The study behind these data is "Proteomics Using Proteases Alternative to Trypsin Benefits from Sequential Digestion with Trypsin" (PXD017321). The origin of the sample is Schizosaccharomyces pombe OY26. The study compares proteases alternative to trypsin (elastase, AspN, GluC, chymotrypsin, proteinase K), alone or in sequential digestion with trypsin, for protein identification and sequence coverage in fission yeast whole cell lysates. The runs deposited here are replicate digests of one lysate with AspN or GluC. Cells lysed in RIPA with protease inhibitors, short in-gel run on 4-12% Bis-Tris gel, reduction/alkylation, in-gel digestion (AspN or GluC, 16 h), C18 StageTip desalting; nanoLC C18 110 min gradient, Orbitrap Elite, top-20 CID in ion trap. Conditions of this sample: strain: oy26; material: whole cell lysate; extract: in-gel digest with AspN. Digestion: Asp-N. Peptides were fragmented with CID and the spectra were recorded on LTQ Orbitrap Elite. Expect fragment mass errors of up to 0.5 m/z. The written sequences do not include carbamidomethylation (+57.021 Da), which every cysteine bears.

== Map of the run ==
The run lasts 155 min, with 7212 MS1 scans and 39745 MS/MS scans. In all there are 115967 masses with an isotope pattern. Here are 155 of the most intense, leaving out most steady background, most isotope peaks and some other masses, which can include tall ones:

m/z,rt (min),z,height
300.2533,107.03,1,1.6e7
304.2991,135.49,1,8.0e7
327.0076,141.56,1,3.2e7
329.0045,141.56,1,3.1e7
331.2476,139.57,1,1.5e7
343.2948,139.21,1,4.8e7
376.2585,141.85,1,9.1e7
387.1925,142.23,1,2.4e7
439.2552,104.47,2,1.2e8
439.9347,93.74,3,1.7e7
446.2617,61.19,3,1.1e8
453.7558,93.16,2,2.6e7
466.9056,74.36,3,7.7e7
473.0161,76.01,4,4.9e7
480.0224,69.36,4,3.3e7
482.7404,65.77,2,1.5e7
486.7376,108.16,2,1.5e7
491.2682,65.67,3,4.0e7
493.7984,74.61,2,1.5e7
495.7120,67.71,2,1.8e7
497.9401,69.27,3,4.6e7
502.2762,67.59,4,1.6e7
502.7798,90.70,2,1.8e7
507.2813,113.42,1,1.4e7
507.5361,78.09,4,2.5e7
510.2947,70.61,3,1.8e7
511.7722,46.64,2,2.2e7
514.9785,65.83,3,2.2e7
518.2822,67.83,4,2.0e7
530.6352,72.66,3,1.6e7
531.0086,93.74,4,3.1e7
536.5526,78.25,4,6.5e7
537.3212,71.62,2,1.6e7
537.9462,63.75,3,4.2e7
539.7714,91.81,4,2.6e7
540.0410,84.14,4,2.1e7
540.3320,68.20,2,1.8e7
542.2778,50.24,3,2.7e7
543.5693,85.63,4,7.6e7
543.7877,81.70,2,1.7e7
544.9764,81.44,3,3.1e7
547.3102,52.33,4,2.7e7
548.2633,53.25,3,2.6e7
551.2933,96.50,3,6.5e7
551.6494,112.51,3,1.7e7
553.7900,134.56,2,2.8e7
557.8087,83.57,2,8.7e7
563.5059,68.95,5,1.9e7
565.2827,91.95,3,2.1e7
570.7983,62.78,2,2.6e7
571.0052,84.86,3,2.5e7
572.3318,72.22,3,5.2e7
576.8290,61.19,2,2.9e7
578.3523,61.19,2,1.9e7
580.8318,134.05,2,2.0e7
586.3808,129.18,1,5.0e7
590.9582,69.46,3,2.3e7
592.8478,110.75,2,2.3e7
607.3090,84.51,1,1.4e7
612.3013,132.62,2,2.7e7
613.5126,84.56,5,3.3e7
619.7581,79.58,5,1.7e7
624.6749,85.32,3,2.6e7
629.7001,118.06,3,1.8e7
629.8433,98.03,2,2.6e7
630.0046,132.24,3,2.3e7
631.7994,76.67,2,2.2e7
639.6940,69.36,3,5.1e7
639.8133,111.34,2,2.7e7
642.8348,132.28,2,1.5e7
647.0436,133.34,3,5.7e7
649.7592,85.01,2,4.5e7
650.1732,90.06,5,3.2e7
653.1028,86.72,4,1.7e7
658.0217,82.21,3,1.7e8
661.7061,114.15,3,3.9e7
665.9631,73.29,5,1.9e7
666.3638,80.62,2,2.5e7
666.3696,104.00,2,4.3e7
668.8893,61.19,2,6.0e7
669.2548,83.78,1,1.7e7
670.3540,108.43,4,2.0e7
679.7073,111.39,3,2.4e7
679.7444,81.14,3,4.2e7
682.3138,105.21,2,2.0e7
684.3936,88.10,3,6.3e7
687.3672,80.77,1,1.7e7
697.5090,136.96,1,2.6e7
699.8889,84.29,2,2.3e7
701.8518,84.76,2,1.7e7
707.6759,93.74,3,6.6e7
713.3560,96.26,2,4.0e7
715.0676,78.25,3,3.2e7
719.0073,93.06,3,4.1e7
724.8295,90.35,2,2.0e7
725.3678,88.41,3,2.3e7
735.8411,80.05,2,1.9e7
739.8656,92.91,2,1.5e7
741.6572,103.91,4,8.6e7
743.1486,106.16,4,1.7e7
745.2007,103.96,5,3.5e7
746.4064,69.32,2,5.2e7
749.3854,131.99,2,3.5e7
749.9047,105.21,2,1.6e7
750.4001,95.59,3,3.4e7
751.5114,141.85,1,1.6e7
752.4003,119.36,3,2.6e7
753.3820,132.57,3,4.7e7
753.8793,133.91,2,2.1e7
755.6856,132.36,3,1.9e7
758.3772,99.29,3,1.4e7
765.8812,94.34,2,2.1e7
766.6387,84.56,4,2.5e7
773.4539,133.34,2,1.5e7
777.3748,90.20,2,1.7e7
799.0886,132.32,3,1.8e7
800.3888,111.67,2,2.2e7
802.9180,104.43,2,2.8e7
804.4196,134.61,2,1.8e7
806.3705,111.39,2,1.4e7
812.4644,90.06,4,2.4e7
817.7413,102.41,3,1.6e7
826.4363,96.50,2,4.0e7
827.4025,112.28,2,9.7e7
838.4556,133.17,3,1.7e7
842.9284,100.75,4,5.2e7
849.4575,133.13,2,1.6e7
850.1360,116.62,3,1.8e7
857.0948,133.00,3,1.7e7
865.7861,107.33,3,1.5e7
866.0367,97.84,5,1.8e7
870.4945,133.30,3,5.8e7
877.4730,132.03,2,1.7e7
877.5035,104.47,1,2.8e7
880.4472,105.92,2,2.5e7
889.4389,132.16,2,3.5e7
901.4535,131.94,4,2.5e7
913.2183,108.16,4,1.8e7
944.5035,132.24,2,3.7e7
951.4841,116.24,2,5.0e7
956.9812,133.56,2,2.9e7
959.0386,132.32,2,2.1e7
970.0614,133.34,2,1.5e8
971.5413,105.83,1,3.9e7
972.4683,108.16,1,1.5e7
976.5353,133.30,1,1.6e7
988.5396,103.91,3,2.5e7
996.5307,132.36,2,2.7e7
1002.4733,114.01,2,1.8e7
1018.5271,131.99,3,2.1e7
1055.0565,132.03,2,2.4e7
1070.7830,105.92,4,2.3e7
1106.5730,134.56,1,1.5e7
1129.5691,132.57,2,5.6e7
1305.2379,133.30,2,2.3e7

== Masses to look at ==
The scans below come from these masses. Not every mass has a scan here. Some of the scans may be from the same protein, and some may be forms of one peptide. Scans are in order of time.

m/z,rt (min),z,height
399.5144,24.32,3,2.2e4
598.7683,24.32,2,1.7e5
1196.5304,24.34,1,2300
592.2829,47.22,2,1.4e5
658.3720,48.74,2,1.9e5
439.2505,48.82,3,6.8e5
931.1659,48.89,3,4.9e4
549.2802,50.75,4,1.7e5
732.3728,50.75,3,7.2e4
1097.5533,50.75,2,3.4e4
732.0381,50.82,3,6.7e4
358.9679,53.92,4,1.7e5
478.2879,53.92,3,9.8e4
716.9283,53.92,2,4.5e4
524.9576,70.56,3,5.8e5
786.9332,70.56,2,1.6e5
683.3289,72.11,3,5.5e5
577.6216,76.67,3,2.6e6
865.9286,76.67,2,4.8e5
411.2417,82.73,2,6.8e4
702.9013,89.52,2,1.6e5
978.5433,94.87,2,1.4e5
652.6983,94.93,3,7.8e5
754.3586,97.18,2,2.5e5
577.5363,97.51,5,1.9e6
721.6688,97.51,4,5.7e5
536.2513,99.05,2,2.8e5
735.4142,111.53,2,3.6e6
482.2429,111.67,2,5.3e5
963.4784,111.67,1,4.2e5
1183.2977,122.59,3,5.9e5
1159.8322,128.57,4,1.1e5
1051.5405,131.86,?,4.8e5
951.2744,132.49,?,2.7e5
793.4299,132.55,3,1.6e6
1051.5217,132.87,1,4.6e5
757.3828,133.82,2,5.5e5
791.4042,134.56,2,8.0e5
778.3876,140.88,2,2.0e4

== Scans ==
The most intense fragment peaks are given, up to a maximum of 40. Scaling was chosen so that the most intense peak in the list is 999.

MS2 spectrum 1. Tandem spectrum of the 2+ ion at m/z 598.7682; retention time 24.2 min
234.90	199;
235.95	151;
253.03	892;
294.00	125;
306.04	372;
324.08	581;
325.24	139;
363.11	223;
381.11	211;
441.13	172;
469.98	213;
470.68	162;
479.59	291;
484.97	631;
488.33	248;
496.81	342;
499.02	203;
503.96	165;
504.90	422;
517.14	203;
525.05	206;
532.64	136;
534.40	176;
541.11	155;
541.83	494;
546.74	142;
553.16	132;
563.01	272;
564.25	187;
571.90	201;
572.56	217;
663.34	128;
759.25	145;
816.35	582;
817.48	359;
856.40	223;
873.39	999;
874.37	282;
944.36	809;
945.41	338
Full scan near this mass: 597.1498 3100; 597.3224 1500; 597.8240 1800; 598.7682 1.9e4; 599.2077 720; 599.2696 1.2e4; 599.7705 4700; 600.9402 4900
Interpretation: DHAGPGKNSQGE
P(correct): 99%
Source protein: Sulfate adenylyltransferase (sua1, P78937)
Peak labels:
| m/z | ion |
|---|---|
| 253.03 | b2 |
| 306.04 | b3-H2O |
| 324.08 | b3 |
| 363.11 | b4-H2O |
| 381.11 | b4 |
| 496.81 | b10^2 |
| 517.14 | b6-H2O or y5-NH3 |
| 663.34 | b7 |
| 759.25 | b8-H2O |
| 816.35 | y8 |
| 817.48 | y8 isotope |
| 873.39 | y9 |
| 874.37 | y9 isotope |
| 944.36 | y10 |
| 945.41 | y10 isotope |

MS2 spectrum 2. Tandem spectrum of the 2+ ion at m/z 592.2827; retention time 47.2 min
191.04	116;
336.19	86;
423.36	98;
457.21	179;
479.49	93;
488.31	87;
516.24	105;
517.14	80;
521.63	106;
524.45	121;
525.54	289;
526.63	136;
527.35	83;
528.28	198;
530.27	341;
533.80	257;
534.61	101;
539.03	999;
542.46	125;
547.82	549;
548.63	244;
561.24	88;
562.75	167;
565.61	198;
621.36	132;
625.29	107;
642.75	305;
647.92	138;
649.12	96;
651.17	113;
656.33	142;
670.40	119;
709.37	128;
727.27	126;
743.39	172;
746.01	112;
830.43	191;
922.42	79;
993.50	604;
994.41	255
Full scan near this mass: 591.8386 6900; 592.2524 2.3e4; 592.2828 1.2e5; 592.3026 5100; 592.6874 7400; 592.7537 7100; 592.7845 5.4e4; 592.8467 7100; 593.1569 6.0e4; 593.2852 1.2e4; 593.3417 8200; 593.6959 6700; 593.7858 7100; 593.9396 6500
Interpretation: DKGGVANTSYTA
P(correct): 99%
Source protein: Histidine biosynthesis bifunctional protein his7 (his7, O59667)
Peak labels:
| m/z | ion |
|---|---|
| 191.04 | y2 |
| 336.19 | y3-H2O |
| 457.21 | b5 |
| 528.28 | b6 |
| 547.82 | b11^2 |
| 625.29 | b7-NH3 |
| 656.33 | y6 |
| 709.37 | y7-H2O |
| 727.27 | y7 |
| 743.39 | b8 |
| 830.43 | b9 |
| 922.42 | y10-H2O |
| 993.50 | b10 |
| 994.41 | b10 isotope |

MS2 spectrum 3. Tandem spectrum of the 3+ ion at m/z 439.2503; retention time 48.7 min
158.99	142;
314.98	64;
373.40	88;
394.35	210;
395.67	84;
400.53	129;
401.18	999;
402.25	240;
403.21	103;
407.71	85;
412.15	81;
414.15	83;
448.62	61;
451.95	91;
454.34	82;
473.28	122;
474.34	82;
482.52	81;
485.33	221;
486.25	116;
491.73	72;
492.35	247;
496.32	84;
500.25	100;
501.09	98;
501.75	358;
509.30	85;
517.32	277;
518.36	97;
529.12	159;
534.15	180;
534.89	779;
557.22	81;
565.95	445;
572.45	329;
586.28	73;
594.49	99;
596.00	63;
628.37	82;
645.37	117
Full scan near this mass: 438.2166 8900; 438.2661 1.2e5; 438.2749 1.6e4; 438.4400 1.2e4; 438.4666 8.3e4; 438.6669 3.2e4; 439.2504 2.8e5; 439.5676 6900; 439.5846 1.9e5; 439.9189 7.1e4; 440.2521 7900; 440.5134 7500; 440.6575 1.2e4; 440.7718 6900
Interpretation: DAKVAWQEKLK
P(correct): 99%
Source protein: Histidine biosynthesis bifunctional protein his7 (his7, O59667)
Peak labels:
| m/z | ion |
|---|---|
| 158.99 | imm W |
| 400.53 | b7^2 |
| 401.18 | y10^3 |
| 414.15 | b4 |
| 451.95 | y7^2 |
| 485.33 | b5 |
| 501.75 | y8^2 |
| 517.32 | y4 |
| 518.36 | y4 isotope |
| 529.12 | b9^2 |
| 645.37 | y5 |

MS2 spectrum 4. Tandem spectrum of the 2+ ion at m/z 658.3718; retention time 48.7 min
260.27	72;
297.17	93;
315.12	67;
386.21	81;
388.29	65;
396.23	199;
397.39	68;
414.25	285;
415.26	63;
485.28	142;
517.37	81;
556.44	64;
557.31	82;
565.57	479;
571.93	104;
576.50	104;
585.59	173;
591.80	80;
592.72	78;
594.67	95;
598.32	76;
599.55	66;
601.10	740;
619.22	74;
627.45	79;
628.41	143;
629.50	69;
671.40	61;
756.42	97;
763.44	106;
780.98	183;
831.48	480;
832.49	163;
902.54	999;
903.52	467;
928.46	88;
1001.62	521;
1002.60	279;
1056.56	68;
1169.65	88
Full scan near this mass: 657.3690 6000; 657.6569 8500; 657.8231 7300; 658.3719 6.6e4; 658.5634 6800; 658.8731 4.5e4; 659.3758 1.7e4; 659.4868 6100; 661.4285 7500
Same neutral mass as scan 3, in a different charge state and at about the same time. Recurring here: scan 3's b4, b5 and y4.
Interpretation: DAKVAWQEKLK
P(correct): 99%
Source protein: Histidine biosynthesis bifunctional protein his7 (his7, O59667)
Peak labels:
| m/z | ion |
|---|---|
| 260.27 | y2 |
| 297.17 | b3-H2O |
| 315.12 | b3 |
| 386.21 | a4 |
| 388.29 | y3 |
| 396.23 | b4-H2O |
| 397.39 | b4-H2O isotope |
| 414.25 | b4 |
| 415.26 | b4 isotope |
| 485.28 | b5 |
| 517.37 | y4 |
| 556.44 | y9-H2O^2 |
| 565.57 | y9^2 |
| 585.59 | b10^2 |
| 601.10 | y10^2 |
| 627.45 | y5-H2O |
| 628.41 | y5-NH3 |
| 629.50 | y5-NH3 isotope |
| 671.40 | b6 |
| 831.48 | y6 |
| 832.49 | y6 isotope |
| 902.54 | y7 |
| 903.52 | y7 isotope |
| 928.46 | b8 |
| 1001.62 | y8 |
| 1002.60 | y8 isotope |
| 1056.56 | b9 |
| 1169.65 | b10 |

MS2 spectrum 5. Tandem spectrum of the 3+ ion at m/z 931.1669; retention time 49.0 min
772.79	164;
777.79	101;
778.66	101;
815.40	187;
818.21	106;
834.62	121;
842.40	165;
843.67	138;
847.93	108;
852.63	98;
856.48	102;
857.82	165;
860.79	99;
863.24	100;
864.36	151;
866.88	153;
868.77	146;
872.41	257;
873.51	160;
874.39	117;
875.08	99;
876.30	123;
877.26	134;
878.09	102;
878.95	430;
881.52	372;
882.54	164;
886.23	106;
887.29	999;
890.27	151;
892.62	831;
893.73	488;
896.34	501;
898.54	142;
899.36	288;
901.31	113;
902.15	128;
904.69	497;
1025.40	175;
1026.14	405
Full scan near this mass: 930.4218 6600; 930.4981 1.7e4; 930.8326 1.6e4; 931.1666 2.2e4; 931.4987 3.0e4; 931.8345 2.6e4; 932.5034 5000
Interpretation: [+42.0106]-SSLQKRPGPGNSSQPTERPRKESIL
P(correct): 60%
Alternatives: something else, 40%
Source protein: LSM complex subunit lsm7 (lsm7, O74499), if the peptide is right
Peak labels:
| m/z | ion |
|---|---|
| 842.40 | y7 |
| 896.34 | b8 |

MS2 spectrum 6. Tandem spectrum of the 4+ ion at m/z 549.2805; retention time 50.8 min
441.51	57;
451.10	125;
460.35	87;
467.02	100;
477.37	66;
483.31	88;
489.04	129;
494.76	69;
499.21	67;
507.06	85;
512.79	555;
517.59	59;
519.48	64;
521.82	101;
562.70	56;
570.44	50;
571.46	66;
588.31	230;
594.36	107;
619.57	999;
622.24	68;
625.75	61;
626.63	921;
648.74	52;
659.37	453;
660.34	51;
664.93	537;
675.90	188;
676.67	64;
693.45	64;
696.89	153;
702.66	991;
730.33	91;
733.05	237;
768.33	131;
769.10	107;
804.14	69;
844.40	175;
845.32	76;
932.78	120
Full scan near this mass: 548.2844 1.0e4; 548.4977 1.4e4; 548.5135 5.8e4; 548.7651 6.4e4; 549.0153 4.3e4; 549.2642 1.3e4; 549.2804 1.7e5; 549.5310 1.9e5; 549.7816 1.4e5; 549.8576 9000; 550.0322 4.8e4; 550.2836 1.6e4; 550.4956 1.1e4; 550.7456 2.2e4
Interpretation: DKHHQTYVNNLNAAQEKLA
P(correct): 99%
Source protein: Superoxide dismutase [Mn], mitochondrial (sod2, Q9UQX0)
Peak labels:
| m/z | ion |
|---|---|
| 451.10 | b11^3 |
| 460.35 | y4 |
| 489.04 | b12^3 |
| 512.79 | b13^3 |
| 588.31 | y5 |
| 619.57 | b10^2 |
| 659.37 | y6 |
| 660.34 | y6 isotope |
| 664.93 | b17^3 |
| 675.90 | b11^2 |
| 702.66 | b18^3 |
| 730.33 | y7 or b6-NH3 |
| 733.05 | b12^2 |
| 768.33 | b13^2 |
| 844.40 | y8 |
| 845.32 | y8 isotope |
| 932.78 | b16^2 |

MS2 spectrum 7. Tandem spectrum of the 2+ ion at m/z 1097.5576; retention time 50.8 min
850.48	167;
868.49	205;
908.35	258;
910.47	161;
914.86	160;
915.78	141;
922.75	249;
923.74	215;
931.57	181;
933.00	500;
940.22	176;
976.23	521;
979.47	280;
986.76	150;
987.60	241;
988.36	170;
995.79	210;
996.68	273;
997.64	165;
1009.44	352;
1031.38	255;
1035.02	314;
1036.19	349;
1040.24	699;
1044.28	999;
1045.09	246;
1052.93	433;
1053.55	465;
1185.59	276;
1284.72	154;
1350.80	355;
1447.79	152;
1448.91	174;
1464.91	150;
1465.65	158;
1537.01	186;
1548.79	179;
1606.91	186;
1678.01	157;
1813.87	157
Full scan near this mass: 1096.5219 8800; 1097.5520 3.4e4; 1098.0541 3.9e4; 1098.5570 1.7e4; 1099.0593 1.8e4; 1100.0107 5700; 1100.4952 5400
Interpretation: DKHHQTYVNNLNAAQEKLA
P(correct): 99%
Source protein: Superoxide dismutase [Mn], mitochondrial (sod2, Q9UQX0)
Peak labels:
| m/z | ion |
|---|---|
| 910.47 | b7 |
| 976.23 | y17^2 |
| 996.68 | b17^2 |
| 1009.44 | b8 |
| 1040.24 | y18^2 |
| 1052.93 | b18^2 |
| 1185.59 | y11 |
| 1284.72 | y12 |
| 1350.80 | b11 |
| 1447.79 | y13 |
| 1548.79 | y14 |
| 1606.91 | b14 |
| 1813.87 | y16 |

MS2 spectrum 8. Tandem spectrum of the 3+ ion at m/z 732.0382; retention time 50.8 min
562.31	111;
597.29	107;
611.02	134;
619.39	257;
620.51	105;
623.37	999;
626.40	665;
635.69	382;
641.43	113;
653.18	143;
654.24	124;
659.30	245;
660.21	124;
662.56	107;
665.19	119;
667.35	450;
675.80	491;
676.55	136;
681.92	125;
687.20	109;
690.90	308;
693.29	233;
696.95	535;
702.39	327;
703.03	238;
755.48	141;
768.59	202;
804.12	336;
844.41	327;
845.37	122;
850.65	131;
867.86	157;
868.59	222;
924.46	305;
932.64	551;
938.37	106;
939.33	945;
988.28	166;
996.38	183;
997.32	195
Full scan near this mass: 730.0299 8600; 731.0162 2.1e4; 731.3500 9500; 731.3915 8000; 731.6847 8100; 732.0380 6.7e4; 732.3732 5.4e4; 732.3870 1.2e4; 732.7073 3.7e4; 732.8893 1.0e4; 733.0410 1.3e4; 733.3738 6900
Same neutral mass as scan 6, in a different charge state and at about the same time. The peaks in common include scan 6's b10^2, b11^2, b13^2, b16^2, y6 and y8.
Interpretation: DKHHQTYVNNLNAAQEKLA
P(correct): 90%
Source protein: Superoxide dismutase [Mn], mitochondrial (sod2, Q9UQX0)
Peak labels:
| m/z | ion |
|---|---|
| 562.31 | b9^2 |
| 619.39 | b10^2 |
| 659.30 | y6 |
| 660.21 | y6 isotope |
| 675.80 | b11^2 |
| 768.59 | b13^2 |
| 804.12 | b14^2 |
| 844.41 | y8 |
| 845.37 | y8 isotope |
| 867.86 | b15^2 |
| 932.64 | b16^2 |

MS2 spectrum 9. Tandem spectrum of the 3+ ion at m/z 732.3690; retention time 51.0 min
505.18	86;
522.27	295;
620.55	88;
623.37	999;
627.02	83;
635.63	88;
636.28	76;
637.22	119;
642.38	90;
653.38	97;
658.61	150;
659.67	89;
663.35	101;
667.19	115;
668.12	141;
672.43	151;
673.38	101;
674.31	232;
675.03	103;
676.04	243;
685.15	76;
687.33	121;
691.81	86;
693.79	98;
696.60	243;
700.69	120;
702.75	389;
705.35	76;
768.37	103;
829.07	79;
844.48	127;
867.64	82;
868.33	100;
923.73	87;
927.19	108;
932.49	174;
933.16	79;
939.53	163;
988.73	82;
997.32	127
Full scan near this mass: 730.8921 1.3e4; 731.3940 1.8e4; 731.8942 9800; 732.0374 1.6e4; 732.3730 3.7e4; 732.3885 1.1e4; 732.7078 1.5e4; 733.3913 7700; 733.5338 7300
Interpretation: DKHHQTYVNNLNAAQEKLA as its M+1 isotope
P(correct): 35%
Alternatives: DKHHQTYVN[+0.9840]NLNAAQEKLA, 10%; DKHHQTYVNN[+0.9840]LNAAQEKLA, 5%; something else, 50%
Source protein: Superoxide dismutase [Mn], mitochondrial (sod2, Q9UQX0), if the peptide is right
Peak labels for the leading candidate:
| m/z | ion |
|---|---|
| 676.04 | b11^2 |
| 702.75 | b18^3 |
| 768.37 | b13^2 |
| 844.48 | y8 |
| 932.49 | b16^2 |

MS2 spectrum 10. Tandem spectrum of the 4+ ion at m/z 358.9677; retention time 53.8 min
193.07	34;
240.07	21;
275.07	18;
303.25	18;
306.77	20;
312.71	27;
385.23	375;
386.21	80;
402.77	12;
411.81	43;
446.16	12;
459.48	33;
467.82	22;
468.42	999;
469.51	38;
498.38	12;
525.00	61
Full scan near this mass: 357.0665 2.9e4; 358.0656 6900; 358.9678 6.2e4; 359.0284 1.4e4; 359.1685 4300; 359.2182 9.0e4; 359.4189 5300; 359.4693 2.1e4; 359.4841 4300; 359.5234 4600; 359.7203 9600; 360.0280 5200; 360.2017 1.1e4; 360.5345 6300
Interpretation: DGRRHVTLLPRL
P(correct): 90%
Source protein: Sulfate adenylyltransferase (sua1, P78937)
Peak labels:
| m/z | ion |
|---|---|
| 193.07 | y3^2 |
| 385.23 | y3 |
| 386.21 | y3 isotope |
| 411.81 | b7^2 |
| 468.42 | b8^2 |
| 525.00 | b9^2 |

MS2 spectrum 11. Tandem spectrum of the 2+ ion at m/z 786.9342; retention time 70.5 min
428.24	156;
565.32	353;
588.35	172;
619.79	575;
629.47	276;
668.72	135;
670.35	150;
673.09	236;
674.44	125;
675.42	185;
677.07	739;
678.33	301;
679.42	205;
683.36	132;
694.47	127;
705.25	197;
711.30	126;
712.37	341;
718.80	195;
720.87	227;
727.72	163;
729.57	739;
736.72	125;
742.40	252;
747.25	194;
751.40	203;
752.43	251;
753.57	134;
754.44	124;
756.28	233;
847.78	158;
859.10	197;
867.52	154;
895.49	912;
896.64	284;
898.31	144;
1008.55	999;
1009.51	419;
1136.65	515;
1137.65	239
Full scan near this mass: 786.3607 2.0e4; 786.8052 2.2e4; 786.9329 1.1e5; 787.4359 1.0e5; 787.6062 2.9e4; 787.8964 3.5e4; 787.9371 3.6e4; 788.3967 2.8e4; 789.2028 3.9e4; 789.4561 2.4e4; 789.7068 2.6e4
Interpretation: DISPNRLVLKTDTT
P(correct): 99%
Source protein: Histidine biosynthesis bifunctional protein his7 (his7, O59667)
Peak labels:
| m/z | ion |
|---|---|
| 565.32 | y5 |
| 629.47 | y11^2 |
| 673.09 | y12^2 |
| 677.07 | b12^2 |
| 678.33 | y6 |
| 683.36 | b6 |
| 729.57 | y13^2 |
| 867.52 | a8 |
| 895.49 | b8 |
| 896.64 | b8 isotope |
| 1008.55 | b9 |
| 1009.51 | b9 isotope |
| 1136.65 | b10 |
| 1137.65 | b10 isotope |

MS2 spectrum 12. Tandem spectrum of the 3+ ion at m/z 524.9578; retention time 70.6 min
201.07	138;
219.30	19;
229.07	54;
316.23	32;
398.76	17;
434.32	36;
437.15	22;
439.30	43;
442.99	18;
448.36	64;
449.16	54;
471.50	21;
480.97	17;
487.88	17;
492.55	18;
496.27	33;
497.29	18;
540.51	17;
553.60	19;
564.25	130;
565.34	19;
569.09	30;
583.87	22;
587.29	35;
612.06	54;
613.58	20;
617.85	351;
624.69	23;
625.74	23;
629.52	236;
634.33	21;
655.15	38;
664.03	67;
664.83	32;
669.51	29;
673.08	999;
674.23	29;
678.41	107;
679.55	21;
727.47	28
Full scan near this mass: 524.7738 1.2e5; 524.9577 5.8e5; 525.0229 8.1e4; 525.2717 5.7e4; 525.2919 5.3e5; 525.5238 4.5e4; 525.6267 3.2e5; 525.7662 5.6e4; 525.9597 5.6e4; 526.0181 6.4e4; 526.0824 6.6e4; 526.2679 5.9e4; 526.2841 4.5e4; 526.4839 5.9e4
Same neutral mass as scan 11, in a different charge state and at about the same time. The peaks in common include that scan's y6, y11^2 and y12^2.
Interpretation: DISPNRLVLKTDTT
P(correct): 99%
Source protein: Histidine biosynthesis bifunctional protein his7 (his7, O59667)
Peak labels:
| m/z | ion |
|---|---|
| 201.07 | a2 |
| 229.07 | b2 |
| 316.23 | b3 |
| 437.15 | y4 |
| 448.36 | b8^2 |
| 569.09 | b10^2 |
| 629.52 | y11^2 |
| 673.08 | y12^2 |
| 678.41 | y6 |
| 679.55 | y6 isotope |
| 727.47 | b13^2 |

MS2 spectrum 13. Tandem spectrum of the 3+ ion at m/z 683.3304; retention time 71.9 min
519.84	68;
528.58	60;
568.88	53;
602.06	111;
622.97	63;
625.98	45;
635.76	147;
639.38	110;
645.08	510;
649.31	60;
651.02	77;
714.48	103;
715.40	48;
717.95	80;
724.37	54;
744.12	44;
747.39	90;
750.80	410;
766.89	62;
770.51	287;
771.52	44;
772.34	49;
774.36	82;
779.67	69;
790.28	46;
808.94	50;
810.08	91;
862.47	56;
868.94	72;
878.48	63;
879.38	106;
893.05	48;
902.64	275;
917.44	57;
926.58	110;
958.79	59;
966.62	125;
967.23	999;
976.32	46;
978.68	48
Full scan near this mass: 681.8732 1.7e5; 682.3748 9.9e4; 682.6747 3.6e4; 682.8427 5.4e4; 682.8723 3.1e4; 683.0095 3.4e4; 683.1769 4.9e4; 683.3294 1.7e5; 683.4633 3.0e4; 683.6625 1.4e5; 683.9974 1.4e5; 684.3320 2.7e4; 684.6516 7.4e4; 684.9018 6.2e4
Interpretation: PVESEHFETLQLHAGQEP
P(correct): 99%
Source protein: Homocysteine synthase (met17, O13326)
Peak labels:
| m/z | ion |
|---|---|
| 602.06 | b16^3 |
| 645.08 | b17^3 |
| 649.31 | b11^2 |
| 774.36 | b13^2 |
| 810.08 | b14^2 |
| 879.38 | y8 |
| 902.64 | b16^2 |
| 926.58 | y16^2 |
| 967.23 | b17^2 |

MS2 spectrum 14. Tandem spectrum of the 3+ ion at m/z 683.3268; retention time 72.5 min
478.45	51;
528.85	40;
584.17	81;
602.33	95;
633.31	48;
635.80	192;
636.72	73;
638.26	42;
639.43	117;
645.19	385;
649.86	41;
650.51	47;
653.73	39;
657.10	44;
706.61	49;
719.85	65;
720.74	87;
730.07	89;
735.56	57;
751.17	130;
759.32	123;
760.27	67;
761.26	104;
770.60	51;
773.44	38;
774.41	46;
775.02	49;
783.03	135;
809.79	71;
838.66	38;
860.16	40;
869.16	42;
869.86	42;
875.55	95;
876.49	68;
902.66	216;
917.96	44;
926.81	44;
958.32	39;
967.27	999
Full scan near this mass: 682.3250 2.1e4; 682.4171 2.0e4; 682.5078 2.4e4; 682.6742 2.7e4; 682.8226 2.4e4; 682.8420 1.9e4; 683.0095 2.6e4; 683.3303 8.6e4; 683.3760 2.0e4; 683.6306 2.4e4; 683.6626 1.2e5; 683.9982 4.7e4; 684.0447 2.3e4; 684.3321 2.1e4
The same precursor as scan 13. The peaks in common include scan 13's b13^2, b16^2, b16^3, b17^2 and b17^3.
Interpretation: PVESEHFETLQLHAGQEP
P(correct): 99%
Source protein: Homocysteine synthase (met17, O13326)
Peak labels:
| m/z | ion |
|---|---|
| 528.85 | b9^2 |
| 602.33 | b16^3 |
| 638.26 | y6 |
| 645.19 | b17^3 |
| 751.17 | y7 |
| 774.41 | b13^2 |
| 902.66 | b16^2 |
| 967.27 | b17^2 |

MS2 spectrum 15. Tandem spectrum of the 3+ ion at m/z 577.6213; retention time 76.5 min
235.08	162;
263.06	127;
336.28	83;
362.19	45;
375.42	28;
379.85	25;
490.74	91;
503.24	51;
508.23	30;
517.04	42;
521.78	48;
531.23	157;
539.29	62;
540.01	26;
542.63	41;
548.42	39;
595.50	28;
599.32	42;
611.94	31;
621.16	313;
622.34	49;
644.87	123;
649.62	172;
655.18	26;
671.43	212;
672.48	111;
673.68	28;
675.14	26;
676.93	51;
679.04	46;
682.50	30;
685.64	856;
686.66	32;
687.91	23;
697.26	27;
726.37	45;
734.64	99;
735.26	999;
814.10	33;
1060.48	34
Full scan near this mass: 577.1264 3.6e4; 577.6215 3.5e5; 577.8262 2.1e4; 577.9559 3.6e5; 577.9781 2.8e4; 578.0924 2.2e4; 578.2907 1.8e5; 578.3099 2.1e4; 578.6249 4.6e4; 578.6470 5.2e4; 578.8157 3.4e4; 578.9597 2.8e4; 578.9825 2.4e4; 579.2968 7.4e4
Interpretation: DFVEYRYSPAQLRS
P(correct): 99%
Source protein: Sulfate adenylyltransferase (sua1, P78937)
Peak labels:
| m/z | ion |
|---|---|
| 235.08 | a2 |
| 263.06 | b2 |
| 336.28 | y6^2 |
| 362.19 | b3 |
| 379.85 | y7^2 |
| 503.24 | y4 |
| 521.78 | b8-H2O^2 |
| 531.23 | b8^2 |
| 621.16 | y10^2 |
| 671.43 | y6 |
| 672.48 | y6 isotope |
| 679.04 | b11^2 |
| 685.64 | y11^2 |
| 735.26 | b12^2 or y12^2 |
| 1060.48 | b8 |

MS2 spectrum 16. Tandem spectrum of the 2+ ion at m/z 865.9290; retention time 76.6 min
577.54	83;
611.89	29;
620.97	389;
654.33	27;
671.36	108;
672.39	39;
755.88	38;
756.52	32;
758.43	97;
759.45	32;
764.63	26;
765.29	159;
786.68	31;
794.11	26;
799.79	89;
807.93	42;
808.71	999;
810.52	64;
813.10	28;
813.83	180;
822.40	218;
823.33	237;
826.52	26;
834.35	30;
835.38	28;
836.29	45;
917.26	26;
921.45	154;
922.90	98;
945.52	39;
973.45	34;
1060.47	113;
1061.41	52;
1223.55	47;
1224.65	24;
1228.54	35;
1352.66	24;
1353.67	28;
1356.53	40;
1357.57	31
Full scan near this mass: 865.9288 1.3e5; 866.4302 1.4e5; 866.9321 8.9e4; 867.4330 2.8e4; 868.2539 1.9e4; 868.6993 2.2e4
Same neutral mass as scan 15, at another charge and at about the same time. The peaks in common include scan 15's b8, y6 and y10^2.
Interpretation: DFVEYRYSPAQLRS
P(correct): 99%
Source protein: Sulfate adenylyltransferase (sua1, P78937)
Peak labels:
| m/z | ion |
|---|---|
| 620.97 | y10^2 |
| 671.36 | y6 |
| 672.39 | y6 isotope |
| 758.43 | y7 |
| 759.45 | y7 isotope |
| 808.71 | y13^2 |
| 810.52 | b6 |
| 921.45 | y8 |
| 945.52 | a7 |
| 973.45 | b7 |
| 1060.47 | b8 |
| 1061.41 | b8 isotope |
| 1223.55 | y10-NH3 |
| 1224.65 | y10-NH3 isotope |
| 1228.54 | b10 |
| 1352.66 | y11-NH3 |
| 1356.53 | b11 |
| 1357.57 | b11 isotope |

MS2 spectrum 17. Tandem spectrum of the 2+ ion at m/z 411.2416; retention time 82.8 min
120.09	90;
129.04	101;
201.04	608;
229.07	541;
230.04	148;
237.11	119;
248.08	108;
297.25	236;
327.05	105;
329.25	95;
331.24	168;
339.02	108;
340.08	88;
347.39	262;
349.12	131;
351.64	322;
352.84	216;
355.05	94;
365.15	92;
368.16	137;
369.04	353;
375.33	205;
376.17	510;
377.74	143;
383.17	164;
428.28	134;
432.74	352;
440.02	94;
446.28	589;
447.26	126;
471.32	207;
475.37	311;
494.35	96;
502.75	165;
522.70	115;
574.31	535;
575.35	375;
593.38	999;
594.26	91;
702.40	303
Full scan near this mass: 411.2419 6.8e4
Interpretation: DLFVVKT
P(correct): 99%
Source protein: Chromodomain helicase hrp1 (hrp1, Q9US25)
Peak labels:
| m/z | ion |
|---|---|
| 201.04 | a2 |
| 229.07 | b2 |
| 248.08 | y2 |
| 297.25 | y5^2 |
| 329.25 | y3-H2O |
| 376.17 | b3 |
| 428.28 | y4-H2O |
| 446.28 | y4 |
| 447.26 | y4 isotope |
| 475.37 | b4 |
| 574.31 | b5 |
| 593.38 | y5 |
| 594.26 | y5 isotope |
| 702.40 | b6 |

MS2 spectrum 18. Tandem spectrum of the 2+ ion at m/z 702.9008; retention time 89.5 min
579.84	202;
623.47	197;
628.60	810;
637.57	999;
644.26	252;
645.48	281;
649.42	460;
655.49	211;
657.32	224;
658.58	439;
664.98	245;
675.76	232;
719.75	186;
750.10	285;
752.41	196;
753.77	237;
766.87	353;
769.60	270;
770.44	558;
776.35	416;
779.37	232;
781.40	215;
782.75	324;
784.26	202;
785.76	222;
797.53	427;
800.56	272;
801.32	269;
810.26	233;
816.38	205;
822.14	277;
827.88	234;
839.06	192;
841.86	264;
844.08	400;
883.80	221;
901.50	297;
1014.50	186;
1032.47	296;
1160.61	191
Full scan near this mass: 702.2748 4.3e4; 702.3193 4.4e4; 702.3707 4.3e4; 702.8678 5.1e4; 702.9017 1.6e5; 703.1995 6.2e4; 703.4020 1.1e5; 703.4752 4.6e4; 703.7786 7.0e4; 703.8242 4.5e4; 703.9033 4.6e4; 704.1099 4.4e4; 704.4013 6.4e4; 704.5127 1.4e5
Interpretation: DTSSLAKESLKLL
P(correct): 99%
Source protein: Mitochondrial import inner membrane translocase subunit tim50 (tim50, O13636)
Peak labels:
| m/z | ion |
|---|---|
| 637.57 | b12^2 |
| 645.48 | y12^2 |
| 901.50 | y8 or b9-H2O |
| 1014.50 | b10-H2O or y9 |
| 1032.47 | b10 |
| 1160.61 | b11 |

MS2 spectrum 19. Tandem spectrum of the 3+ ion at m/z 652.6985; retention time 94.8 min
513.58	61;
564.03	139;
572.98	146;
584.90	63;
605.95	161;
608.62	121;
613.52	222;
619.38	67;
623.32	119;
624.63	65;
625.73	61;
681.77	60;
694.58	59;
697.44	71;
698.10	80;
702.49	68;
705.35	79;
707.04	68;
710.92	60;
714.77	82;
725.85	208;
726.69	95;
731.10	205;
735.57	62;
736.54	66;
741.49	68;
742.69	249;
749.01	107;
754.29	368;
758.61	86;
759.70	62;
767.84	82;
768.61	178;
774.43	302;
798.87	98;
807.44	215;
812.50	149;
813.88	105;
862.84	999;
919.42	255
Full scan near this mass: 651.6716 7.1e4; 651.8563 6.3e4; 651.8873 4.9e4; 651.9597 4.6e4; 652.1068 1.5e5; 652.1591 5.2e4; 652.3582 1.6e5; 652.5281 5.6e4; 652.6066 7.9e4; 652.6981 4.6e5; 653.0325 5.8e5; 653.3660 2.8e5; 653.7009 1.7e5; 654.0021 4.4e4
Interpretation: DAKTLVIAPAYTTHLQLT
P(correct): 90%
Source protein: Homocysteine synthase (met17, O13326)
Peak labels:
| m/z | ion |
|---|---|
| 572.98 | y10^2 |
| 623.32 | b12^2 |
| 714.77 | y13^2 |
| 741.49 | b7 |
| 798.87 | b15^2 |
| 812.50 | b8 |
| 862.84 | b16^2 |
| 919.42 | b17^2 |

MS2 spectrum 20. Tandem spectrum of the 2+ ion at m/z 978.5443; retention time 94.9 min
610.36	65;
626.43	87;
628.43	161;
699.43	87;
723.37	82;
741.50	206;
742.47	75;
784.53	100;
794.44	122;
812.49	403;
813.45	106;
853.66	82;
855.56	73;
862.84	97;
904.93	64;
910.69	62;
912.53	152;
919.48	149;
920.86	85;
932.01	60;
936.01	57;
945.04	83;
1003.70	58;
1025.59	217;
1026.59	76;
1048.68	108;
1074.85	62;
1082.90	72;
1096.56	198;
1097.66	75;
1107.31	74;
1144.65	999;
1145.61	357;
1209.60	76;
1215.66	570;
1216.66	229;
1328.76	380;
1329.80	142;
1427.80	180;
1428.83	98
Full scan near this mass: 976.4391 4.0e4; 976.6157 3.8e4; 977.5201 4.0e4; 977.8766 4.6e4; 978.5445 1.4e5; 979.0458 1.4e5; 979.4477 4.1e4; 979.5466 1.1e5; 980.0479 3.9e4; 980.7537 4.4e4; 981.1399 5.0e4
Interpretation: DAKTLVIAPAYTTHLQLT
P(correct): 90%
Source protein: Homocysteine synthase (met17, O13326)
Peak labels:
| m/z | ion |
|---|---|
| 610.36 | b6-H2O |
| 628.43 | b6 |
| 723.37 | b7-H2O |
| 741.50 | b7 |
| 742.47 | b7 isotope |
| 784.53 | a8 |
| 794.44 | b8-H2O |
| 812.49 | b8 |
| 813.45 | y7 |
| 1144.65 | y10 |
| 1145.61 | y10 isotope |
| 1215.66 | y11 |
| 1216.66 | y11 isotope |
| 1328.76 | y12 |
| 1329.80 | y12 isotope |
| 1427.80 | y13 |
| 1428.83 | y13 isotope |

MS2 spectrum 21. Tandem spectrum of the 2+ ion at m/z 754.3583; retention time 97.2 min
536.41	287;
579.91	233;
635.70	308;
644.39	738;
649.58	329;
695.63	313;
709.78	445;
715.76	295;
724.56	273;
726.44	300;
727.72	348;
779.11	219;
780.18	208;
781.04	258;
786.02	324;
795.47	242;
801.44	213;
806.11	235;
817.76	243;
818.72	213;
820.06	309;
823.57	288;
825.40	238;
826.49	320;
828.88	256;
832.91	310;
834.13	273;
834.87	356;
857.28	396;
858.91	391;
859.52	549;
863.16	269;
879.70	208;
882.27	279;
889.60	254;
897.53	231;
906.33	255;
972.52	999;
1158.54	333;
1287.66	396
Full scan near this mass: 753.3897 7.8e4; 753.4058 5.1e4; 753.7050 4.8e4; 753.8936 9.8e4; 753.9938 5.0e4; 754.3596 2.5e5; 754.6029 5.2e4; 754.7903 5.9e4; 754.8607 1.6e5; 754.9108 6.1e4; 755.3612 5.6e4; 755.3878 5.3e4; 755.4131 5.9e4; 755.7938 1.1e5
Interpretation: DATTKENVIWEMA
P(correct): 90%
Source protein: Histidine biosynthesis bifunctional protein his7 (his7, O59667)
Peak labels:
| m/z | ion |
|---|---|
| 536.41 | y4 |
| 579.91 | b10^2 |
| 644.39 | b11^2 |
| 649.58 | y5 |
| 859.52 | b8 |
| 972.52 | b9 |
| 1158.54 | b10 |
| 1287.66 | b11 |

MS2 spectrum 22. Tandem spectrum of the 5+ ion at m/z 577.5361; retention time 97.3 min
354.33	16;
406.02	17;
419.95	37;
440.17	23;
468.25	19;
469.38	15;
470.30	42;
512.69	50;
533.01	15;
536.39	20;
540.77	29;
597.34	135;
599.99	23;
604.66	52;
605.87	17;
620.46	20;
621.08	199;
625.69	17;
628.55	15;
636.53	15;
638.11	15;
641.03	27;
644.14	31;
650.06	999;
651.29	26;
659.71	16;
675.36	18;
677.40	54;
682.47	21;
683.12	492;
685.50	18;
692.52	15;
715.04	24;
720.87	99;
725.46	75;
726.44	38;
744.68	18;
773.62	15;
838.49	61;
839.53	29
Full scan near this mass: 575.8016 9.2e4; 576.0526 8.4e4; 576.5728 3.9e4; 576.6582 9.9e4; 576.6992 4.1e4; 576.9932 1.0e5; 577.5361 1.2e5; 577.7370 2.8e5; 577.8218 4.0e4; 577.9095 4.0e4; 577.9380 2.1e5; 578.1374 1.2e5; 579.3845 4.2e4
Interpretation: DKLLPSALVSALNEDGRRHVTLLPRL
P(correct): 90%
Source protein: Sulfate adenylyltransferase (sua1, P78937)
Peak labels:
| m/z | ion |
|---|---|
| 419.95 | b8^2 |
| 470.30 | b4 |
| 597.34 | y15^3 |
| 621.08 | y16^3 |
| 650.06 | y17^3 |
| 683.12 | y18^3 |
| 720.87 | y19^3 |
| 725.46 | b7 |

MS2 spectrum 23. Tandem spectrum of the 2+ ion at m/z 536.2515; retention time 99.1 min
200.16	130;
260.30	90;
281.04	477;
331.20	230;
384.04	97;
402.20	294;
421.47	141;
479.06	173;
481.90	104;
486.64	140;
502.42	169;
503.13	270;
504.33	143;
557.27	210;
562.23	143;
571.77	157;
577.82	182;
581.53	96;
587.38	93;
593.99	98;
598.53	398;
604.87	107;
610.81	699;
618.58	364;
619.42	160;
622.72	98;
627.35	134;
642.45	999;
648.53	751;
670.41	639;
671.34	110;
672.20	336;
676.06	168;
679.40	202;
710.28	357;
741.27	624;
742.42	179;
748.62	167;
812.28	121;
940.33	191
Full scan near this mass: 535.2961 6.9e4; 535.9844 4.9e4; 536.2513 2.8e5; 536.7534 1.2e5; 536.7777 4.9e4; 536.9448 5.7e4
Interpretation: DDPNDLAAQI
P(correct): 99%
Source protein: Homocysteine synthase (met17, O13326)
Peak labels:
| m/z | ion |
|---|---|
| 331.20 | y3 |
| 402.20 | y4 |
| 557.27 | b5 |
| 741.27 | b7 |
| 742.42 | b7 isotope |
| 812.28 | b8 |
| 940.33 | b9 |

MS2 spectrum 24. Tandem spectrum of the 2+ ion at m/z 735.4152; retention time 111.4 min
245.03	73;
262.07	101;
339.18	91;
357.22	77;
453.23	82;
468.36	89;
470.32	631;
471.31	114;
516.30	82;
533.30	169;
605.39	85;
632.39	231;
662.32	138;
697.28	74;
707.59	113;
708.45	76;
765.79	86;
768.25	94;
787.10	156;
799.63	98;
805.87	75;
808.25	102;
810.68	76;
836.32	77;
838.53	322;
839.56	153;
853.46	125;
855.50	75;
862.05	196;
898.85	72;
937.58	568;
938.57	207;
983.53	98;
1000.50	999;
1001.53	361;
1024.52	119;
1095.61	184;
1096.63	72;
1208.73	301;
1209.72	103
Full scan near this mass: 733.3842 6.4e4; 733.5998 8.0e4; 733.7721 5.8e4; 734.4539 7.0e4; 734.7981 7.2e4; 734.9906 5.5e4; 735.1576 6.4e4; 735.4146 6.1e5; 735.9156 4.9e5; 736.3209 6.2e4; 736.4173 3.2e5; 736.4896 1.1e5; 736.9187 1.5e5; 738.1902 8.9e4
Interpretation: DKLLPSALVSALNE
P(correct): 99%
Source protein: Sulfate adenylyltransferase (sua1, P78937)
Peak labels:
| m/z | ion |
|---|---|
| 245.03 | y2-NH3 |
| 262.07 | y2 |
| 339.18 | b3-H2O |
| 453.23 | b4-NH3 |
| 470.32 | b4 |
| 471.31 | b4 isotope |
| 516.30 | y5-NH3 |
| 533.30 | y5 |
| 632.39 | y6 |
| 838.53 | b8 |
| 839.56 | b8 isotope |
| 937.58 | b9 |
| 938.57 | b9 isotope |
| 983.53 | y10-NH3 |
| 1000.50 | y10 |
| 1001.53 | y10 isotope |
| 1024.52 | b10 |
| 1095.61 | b11 |
| 1208.73 | b12 |

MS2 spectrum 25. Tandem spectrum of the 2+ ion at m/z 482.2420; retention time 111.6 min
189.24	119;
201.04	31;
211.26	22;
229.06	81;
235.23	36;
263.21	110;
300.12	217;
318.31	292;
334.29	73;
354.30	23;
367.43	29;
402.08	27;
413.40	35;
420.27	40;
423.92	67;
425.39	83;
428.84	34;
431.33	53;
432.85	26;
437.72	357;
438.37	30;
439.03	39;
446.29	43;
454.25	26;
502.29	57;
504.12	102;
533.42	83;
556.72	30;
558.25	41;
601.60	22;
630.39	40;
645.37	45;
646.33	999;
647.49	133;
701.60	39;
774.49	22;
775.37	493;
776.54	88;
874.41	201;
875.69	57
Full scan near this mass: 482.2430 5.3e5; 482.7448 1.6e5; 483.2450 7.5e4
Interpretation: DFAQALEVA
P(correct): 99%
Source protein: Homocysteine synthase (met17, O13326)
Peak labels:
| m/z | ion |
|---|---|
| 189.24 | y2 |
| 235.23 | a2 |
| 263.21 | b2 |
| 300.12 | y3-H2O |
| 318.31 | y3 |
| 334.29 | b3 |
| 413.40 | y4-H2O |
| 431.33 | y4 |
| 502.29 | y5 |
| 533.42 | b5 |
| 630.39 | y6 |
| 646.33 | b6 |
| 647.49 | b6 isotope |
| 701.60 | y7 |
| 775.37 | b7 |
| 776.54 | b7 isotope |
| 874.41 | b8 |

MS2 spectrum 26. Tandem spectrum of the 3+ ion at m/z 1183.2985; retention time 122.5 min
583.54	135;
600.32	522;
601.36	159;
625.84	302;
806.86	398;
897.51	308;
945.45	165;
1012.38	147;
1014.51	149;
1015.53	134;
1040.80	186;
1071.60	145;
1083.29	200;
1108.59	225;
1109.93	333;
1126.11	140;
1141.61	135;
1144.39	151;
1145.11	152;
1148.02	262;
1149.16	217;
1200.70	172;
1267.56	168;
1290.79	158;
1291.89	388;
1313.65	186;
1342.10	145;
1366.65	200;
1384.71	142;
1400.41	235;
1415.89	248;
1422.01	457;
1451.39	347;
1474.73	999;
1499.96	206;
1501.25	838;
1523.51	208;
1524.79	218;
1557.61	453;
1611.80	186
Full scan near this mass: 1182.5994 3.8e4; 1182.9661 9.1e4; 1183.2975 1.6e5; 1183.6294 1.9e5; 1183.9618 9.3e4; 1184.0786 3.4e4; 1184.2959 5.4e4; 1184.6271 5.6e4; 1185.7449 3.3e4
Interpretation: DASVKVPAEWTTVN[+0.9840]IKPKDSVSEVTFAVLSQLS as its M+1 isotope
P(correct): 55%
Alternatives: DASVKVPAEWTTVNIKPKDSVSEVTFAVLSQLS as its M+2 isotope, 35%
Source protein: Sulfate adenylyltransferase (sua1, P78937)
Peak labels for the leading candidate:
| m/z | ion |
|---|---|
| 600.32 | b6 |
| 601.36 | b6 isotope |
| 806.86 | b15^2 |
| 897.51 | b9 |
| 1148.02 | b32^3 |
| 1267.56 | b12-H2O |
| 1291.89 | b24^2 |
| 1342.10 | b25^2 |
| 1366.65 | b13-H2O |
| 1384.71 | b13 |
| 1415.89 | b26^2 |
| 1451.39 | b27^2 |
| 1474.73 | y27^2 |
| 1499.96 | b14 |
| 1501.25 | b28^2 |
| 1557.61 | b29^2 |

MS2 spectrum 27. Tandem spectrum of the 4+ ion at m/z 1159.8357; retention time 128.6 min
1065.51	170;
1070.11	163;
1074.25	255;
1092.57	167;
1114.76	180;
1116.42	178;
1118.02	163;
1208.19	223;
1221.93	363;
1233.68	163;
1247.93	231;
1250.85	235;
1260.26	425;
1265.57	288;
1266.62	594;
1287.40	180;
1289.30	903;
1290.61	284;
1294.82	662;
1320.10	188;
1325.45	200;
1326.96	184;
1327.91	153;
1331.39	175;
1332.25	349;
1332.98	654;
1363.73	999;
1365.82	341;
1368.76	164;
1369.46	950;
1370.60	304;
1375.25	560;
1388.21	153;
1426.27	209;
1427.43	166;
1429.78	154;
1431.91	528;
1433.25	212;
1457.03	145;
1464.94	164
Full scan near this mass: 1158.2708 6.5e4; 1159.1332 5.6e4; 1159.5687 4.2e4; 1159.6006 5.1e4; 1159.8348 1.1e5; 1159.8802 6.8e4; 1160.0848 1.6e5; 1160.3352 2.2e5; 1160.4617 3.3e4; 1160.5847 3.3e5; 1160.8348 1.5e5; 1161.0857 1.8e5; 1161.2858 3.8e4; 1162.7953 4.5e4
Interpretation: unidentified

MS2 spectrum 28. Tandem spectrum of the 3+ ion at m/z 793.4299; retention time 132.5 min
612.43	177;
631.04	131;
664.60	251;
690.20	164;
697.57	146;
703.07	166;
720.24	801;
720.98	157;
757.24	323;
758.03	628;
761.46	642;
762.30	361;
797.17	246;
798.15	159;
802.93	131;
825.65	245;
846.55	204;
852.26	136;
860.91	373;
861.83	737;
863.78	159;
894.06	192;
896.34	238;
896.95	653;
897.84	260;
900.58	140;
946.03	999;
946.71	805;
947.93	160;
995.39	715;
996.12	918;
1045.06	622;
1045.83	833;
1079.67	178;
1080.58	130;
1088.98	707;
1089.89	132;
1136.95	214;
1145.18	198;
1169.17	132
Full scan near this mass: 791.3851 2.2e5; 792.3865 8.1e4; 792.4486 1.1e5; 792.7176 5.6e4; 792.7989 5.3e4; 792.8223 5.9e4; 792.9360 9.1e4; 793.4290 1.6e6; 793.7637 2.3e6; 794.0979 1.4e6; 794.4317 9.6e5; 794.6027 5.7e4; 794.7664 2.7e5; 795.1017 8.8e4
Interpretation: DAISVFYAQELQRAGAAVVVSLA
P(correct): 99%
Source protein: Sulfate adenylyltransferase (sua1, P78937)
Peak labels:
| m/z | ion |
|---|---|
| 761.46 | b13^2 |
| 797.17 | b14^2 |
| 825.65 | b15^2 |
| 860.91 | b16^2 |
| 896.95 | b17^2 |
| 946.03 | b18^2 |
| 995.39 | b9 or b19^2 |
| 1045.06 | b20^2 |
| 1079.67 | b21-H2O^2 |
| 1088.98 | b21^2 |
| 1145.18 | b22^2 |

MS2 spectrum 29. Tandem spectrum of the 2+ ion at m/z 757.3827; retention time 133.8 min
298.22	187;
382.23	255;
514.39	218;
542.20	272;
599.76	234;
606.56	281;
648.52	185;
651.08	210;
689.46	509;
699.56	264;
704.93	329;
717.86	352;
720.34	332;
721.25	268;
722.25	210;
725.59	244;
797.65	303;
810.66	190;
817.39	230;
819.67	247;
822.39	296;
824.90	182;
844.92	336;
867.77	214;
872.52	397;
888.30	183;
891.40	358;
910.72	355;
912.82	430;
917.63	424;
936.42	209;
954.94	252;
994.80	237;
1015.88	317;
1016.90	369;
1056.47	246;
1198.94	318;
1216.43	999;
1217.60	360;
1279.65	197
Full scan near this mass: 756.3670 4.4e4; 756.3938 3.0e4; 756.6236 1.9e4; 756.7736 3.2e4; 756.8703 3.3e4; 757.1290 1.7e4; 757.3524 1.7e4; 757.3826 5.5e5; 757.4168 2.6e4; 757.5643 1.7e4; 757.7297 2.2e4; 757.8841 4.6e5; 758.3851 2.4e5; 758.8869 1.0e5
Interpretation: ALLPFFDLTNFES
P(correct): 99%
Source protein: Histidine biosynthesis bifunctional protein his7 (his7, O59667)
Peak labels:
| m/z | ion |
|---|---|
| 298.22 | b3 |
| 382.23 | y3 |
| 514.39 | a5 |
| 542.20 | b5 |
| 689.46 | b6 |
| 917.63 | b8 |
| 1216.43 | y10 |
| 1217.60 | y10 isotope |
| 1279.65 | b11 |

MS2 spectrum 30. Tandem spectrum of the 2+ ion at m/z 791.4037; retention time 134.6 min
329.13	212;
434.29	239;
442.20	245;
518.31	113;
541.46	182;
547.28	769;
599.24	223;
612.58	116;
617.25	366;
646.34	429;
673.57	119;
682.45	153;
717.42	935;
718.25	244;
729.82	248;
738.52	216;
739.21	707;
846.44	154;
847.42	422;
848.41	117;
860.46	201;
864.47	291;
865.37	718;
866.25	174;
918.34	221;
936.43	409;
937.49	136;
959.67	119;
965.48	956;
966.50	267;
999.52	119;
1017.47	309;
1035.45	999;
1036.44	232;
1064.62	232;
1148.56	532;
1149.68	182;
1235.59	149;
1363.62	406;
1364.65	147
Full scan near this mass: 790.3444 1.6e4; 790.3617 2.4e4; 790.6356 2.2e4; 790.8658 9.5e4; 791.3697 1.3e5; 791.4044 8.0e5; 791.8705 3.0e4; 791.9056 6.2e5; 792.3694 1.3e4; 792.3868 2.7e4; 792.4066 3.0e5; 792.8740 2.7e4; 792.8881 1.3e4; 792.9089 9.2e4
Interpretation: DSVSEVTFAVLSQLS
P(correct): 99%
Source protein: Sulfate adenylyltransferase (sua1, P78937)
Peak labels:
| m/z | ion |
|---|---|
| 329.13 | y3-H2O |
| 434.29 | y4 |
| 518.31 | b5 |
| 547.28 | y5 |
| 599.24 | b6-H2O |
| 617.25 | b6 |
| 646.34 | y6 |
| 717.42 | y7 |
| 846.44 | y8-H2O |
| 847.42 | b8-H2O or y8-NH3 |
| 864.47 | y8 |
| 865.37 | b8 |
| 866.25 | b8 isotope |
| 918.34 | b9-H2O |
| 936.43 | b9 |
| 937.49 | b9 isotope |
| 965.48 | y9 |
| 966.50 | y9 isotope |
| 1017.47 | b10-H2O |
| 1035.45 | b10 |
| 1036.44 | b10 isotope |
| 1064.62 | y10 |
| 1148.56 | b11 |
| 1149.68 | b11 isotope |
| 1235.59 | b12 |
| 1363.62 | b13 |
| 1364.65 | b13 isotope |

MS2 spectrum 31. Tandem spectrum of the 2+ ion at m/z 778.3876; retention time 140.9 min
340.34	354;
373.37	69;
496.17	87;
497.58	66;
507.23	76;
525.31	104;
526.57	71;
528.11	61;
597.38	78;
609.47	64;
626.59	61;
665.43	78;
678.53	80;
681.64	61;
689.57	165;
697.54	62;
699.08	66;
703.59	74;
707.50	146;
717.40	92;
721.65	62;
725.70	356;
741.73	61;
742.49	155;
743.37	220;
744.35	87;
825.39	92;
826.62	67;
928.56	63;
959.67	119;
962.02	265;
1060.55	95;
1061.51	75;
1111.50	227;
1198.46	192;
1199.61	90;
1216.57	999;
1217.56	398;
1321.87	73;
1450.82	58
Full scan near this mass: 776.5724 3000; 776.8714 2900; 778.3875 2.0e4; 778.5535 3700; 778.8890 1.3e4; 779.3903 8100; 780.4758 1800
Relative to scan 29, the neutral mass is about 42.01 Da heavier. The peaks in common include that scan's y10. Moved by the same mass: scan 29's b3 to 340.34, b8 to 959.67, b11 to 1321.87.
Interpretation: [+42.0106]-ALLPFFDLTNFES
P(correct): 99%
Source protein: Histidine biosynthesis bifunctional protein his7 (his7, O59667)
Peak labels:
| m/z | ion |
|---|---|
| 340.34 | b3 |
| 496.17 | y4 |
| 597.38 | y5 |
| 703.59 | a6 |
| 825.39 | y7 |
| 959.67 | b8 |
| 1060.55 | b9 |
| 1061.51 | b9 isotope |
| 1198.46 | y10-H2O |
| 1199.61 | y10-H2O isotope |
| 1216.57 | y10 |
| 1217.56 | y10 isotope |
| 1321.87 | b11 |
| 1450.82 | b12 |

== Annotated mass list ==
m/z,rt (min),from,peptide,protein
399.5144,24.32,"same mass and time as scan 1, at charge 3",DHAGPGKNSQGE,sua1
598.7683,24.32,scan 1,DHAGPGKNSQGE,sua1
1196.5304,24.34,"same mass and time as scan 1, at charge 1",DHAGPGKNSQGE,sua1
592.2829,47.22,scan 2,DKGGVANTSYTA,his7
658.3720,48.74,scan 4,DAKVAWQEKLK,his7
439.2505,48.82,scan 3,DAKVAWQEKLK,his7
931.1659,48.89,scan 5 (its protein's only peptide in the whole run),[+42.0106]-SSLQKRPGPGNSSQPTERPRKESIL (uncertain),"lsm7, if the peptide is right (rests on one peptide)"
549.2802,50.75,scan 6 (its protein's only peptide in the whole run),DKHHQTYVNNLNAAQEKLA,sod2 (rests on one peptide)
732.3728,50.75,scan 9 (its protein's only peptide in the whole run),DKHHQTYVNNLNAAQEKLA as its M+1 isotope (only a guess),"sod2, if the peptide is right (rests on one peptide)"
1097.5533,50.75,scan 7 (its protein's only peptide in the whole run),DKHHQTYVNNLNAAQEKLA,sod2 (rests on one peptide)
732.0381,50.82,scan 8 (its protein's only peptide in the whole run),DKHHQTYVNNLNAAQEKLA,sod2 (rests on one peptide)
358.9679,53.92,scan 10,DGRRHVTLLPRL,sua1
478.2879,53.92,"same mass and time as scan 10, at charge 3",DGRRHVTLLPRL,sua1
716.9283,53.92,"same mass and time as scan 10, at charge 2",DGRRHVTLLPRL,sua1
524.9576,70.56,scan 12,DISPNRLVLKTDTT,his7
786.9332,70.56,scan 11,DISPNRLVLKTDTT,his7
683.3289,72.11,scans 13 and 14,PVESEHFETLQLHAGQEP,met17
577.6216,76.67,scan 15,DFVEYRYSPAQLRS,sua1
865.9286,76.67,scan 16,DFVEYRYSPAQLRS,sua1
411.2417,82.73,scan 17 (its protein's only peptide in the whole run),DLFVVKT,hrp1 (rests on one peptide)
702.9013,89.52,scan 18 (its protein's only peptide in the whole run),DTSSLAKESLKLL,tim50 (rests on one peptide)
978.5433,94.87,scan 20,DAKTLVIAPAYTTHLQLT,met17
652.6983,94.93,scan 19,DAKTLVIAPAYTTHLQLT,met17
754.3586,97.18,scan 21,DATTKENVIWEMA,his7
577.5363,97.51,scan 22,DKLLPSALVSALNEDGRRHVTLLPRL,sua1
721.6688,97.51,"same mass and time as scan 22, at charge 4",DKLLPSALVSALNEDGRRHVTLLPRL,sua1
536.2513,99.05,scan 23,DDPNDLAAQI,met17
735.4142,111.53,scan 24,DKLLPSALVSALNE,sua1
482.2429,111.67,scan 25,DFAQALEVA,met17
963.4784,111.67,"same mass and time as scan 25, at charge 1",DFAQALEVA,met17
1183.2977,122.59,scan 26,DASVKVPAEWTTVN[+0.9840]IKPKDSVSEVTFAVLSQLS as its M+1 isotope (uncertain),sua1
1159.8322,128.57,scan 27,unassigned,-
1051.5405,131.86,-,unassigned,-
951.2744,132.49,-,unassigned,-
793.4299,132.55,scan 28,DAISVFYAQELQRAGAAVVVSLA,sua1
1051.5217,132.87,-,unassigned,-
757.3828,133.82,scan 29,ALLPFFDLTNFES,his7
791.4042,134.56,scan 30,DSVSEVTFAVLSQLS,sua1
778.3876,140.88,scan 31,[+42.0106]-ALLPFFDLTNFES,his7

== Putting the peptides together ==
- Scans 1, 10, 15, 16, 22, 24, 26, 28 and 30: 8 peptides of Sulfate adenylyltransferase (sua1, P78937). These scans cover residues 166-179, 289-300, 402-450 and 453-485 of its 490 residues.
- Scans 2, 3, 4, 11, 12, 21, 29 and 31: 5 peptides of Histidine biosynthesis bifunctional protein his7 (his7, O59667). These scans cover residues 2-14, 90-103, 346-358 and 395-417 of its 417 residues.
- Scans 13, 14, 19, 20, 23 and 25: 4 peptides of Homocysteine synthase (met17, O13326). These scans cover residues 2-19, 136-145, 375-392 and 421-429 of its 429 residues.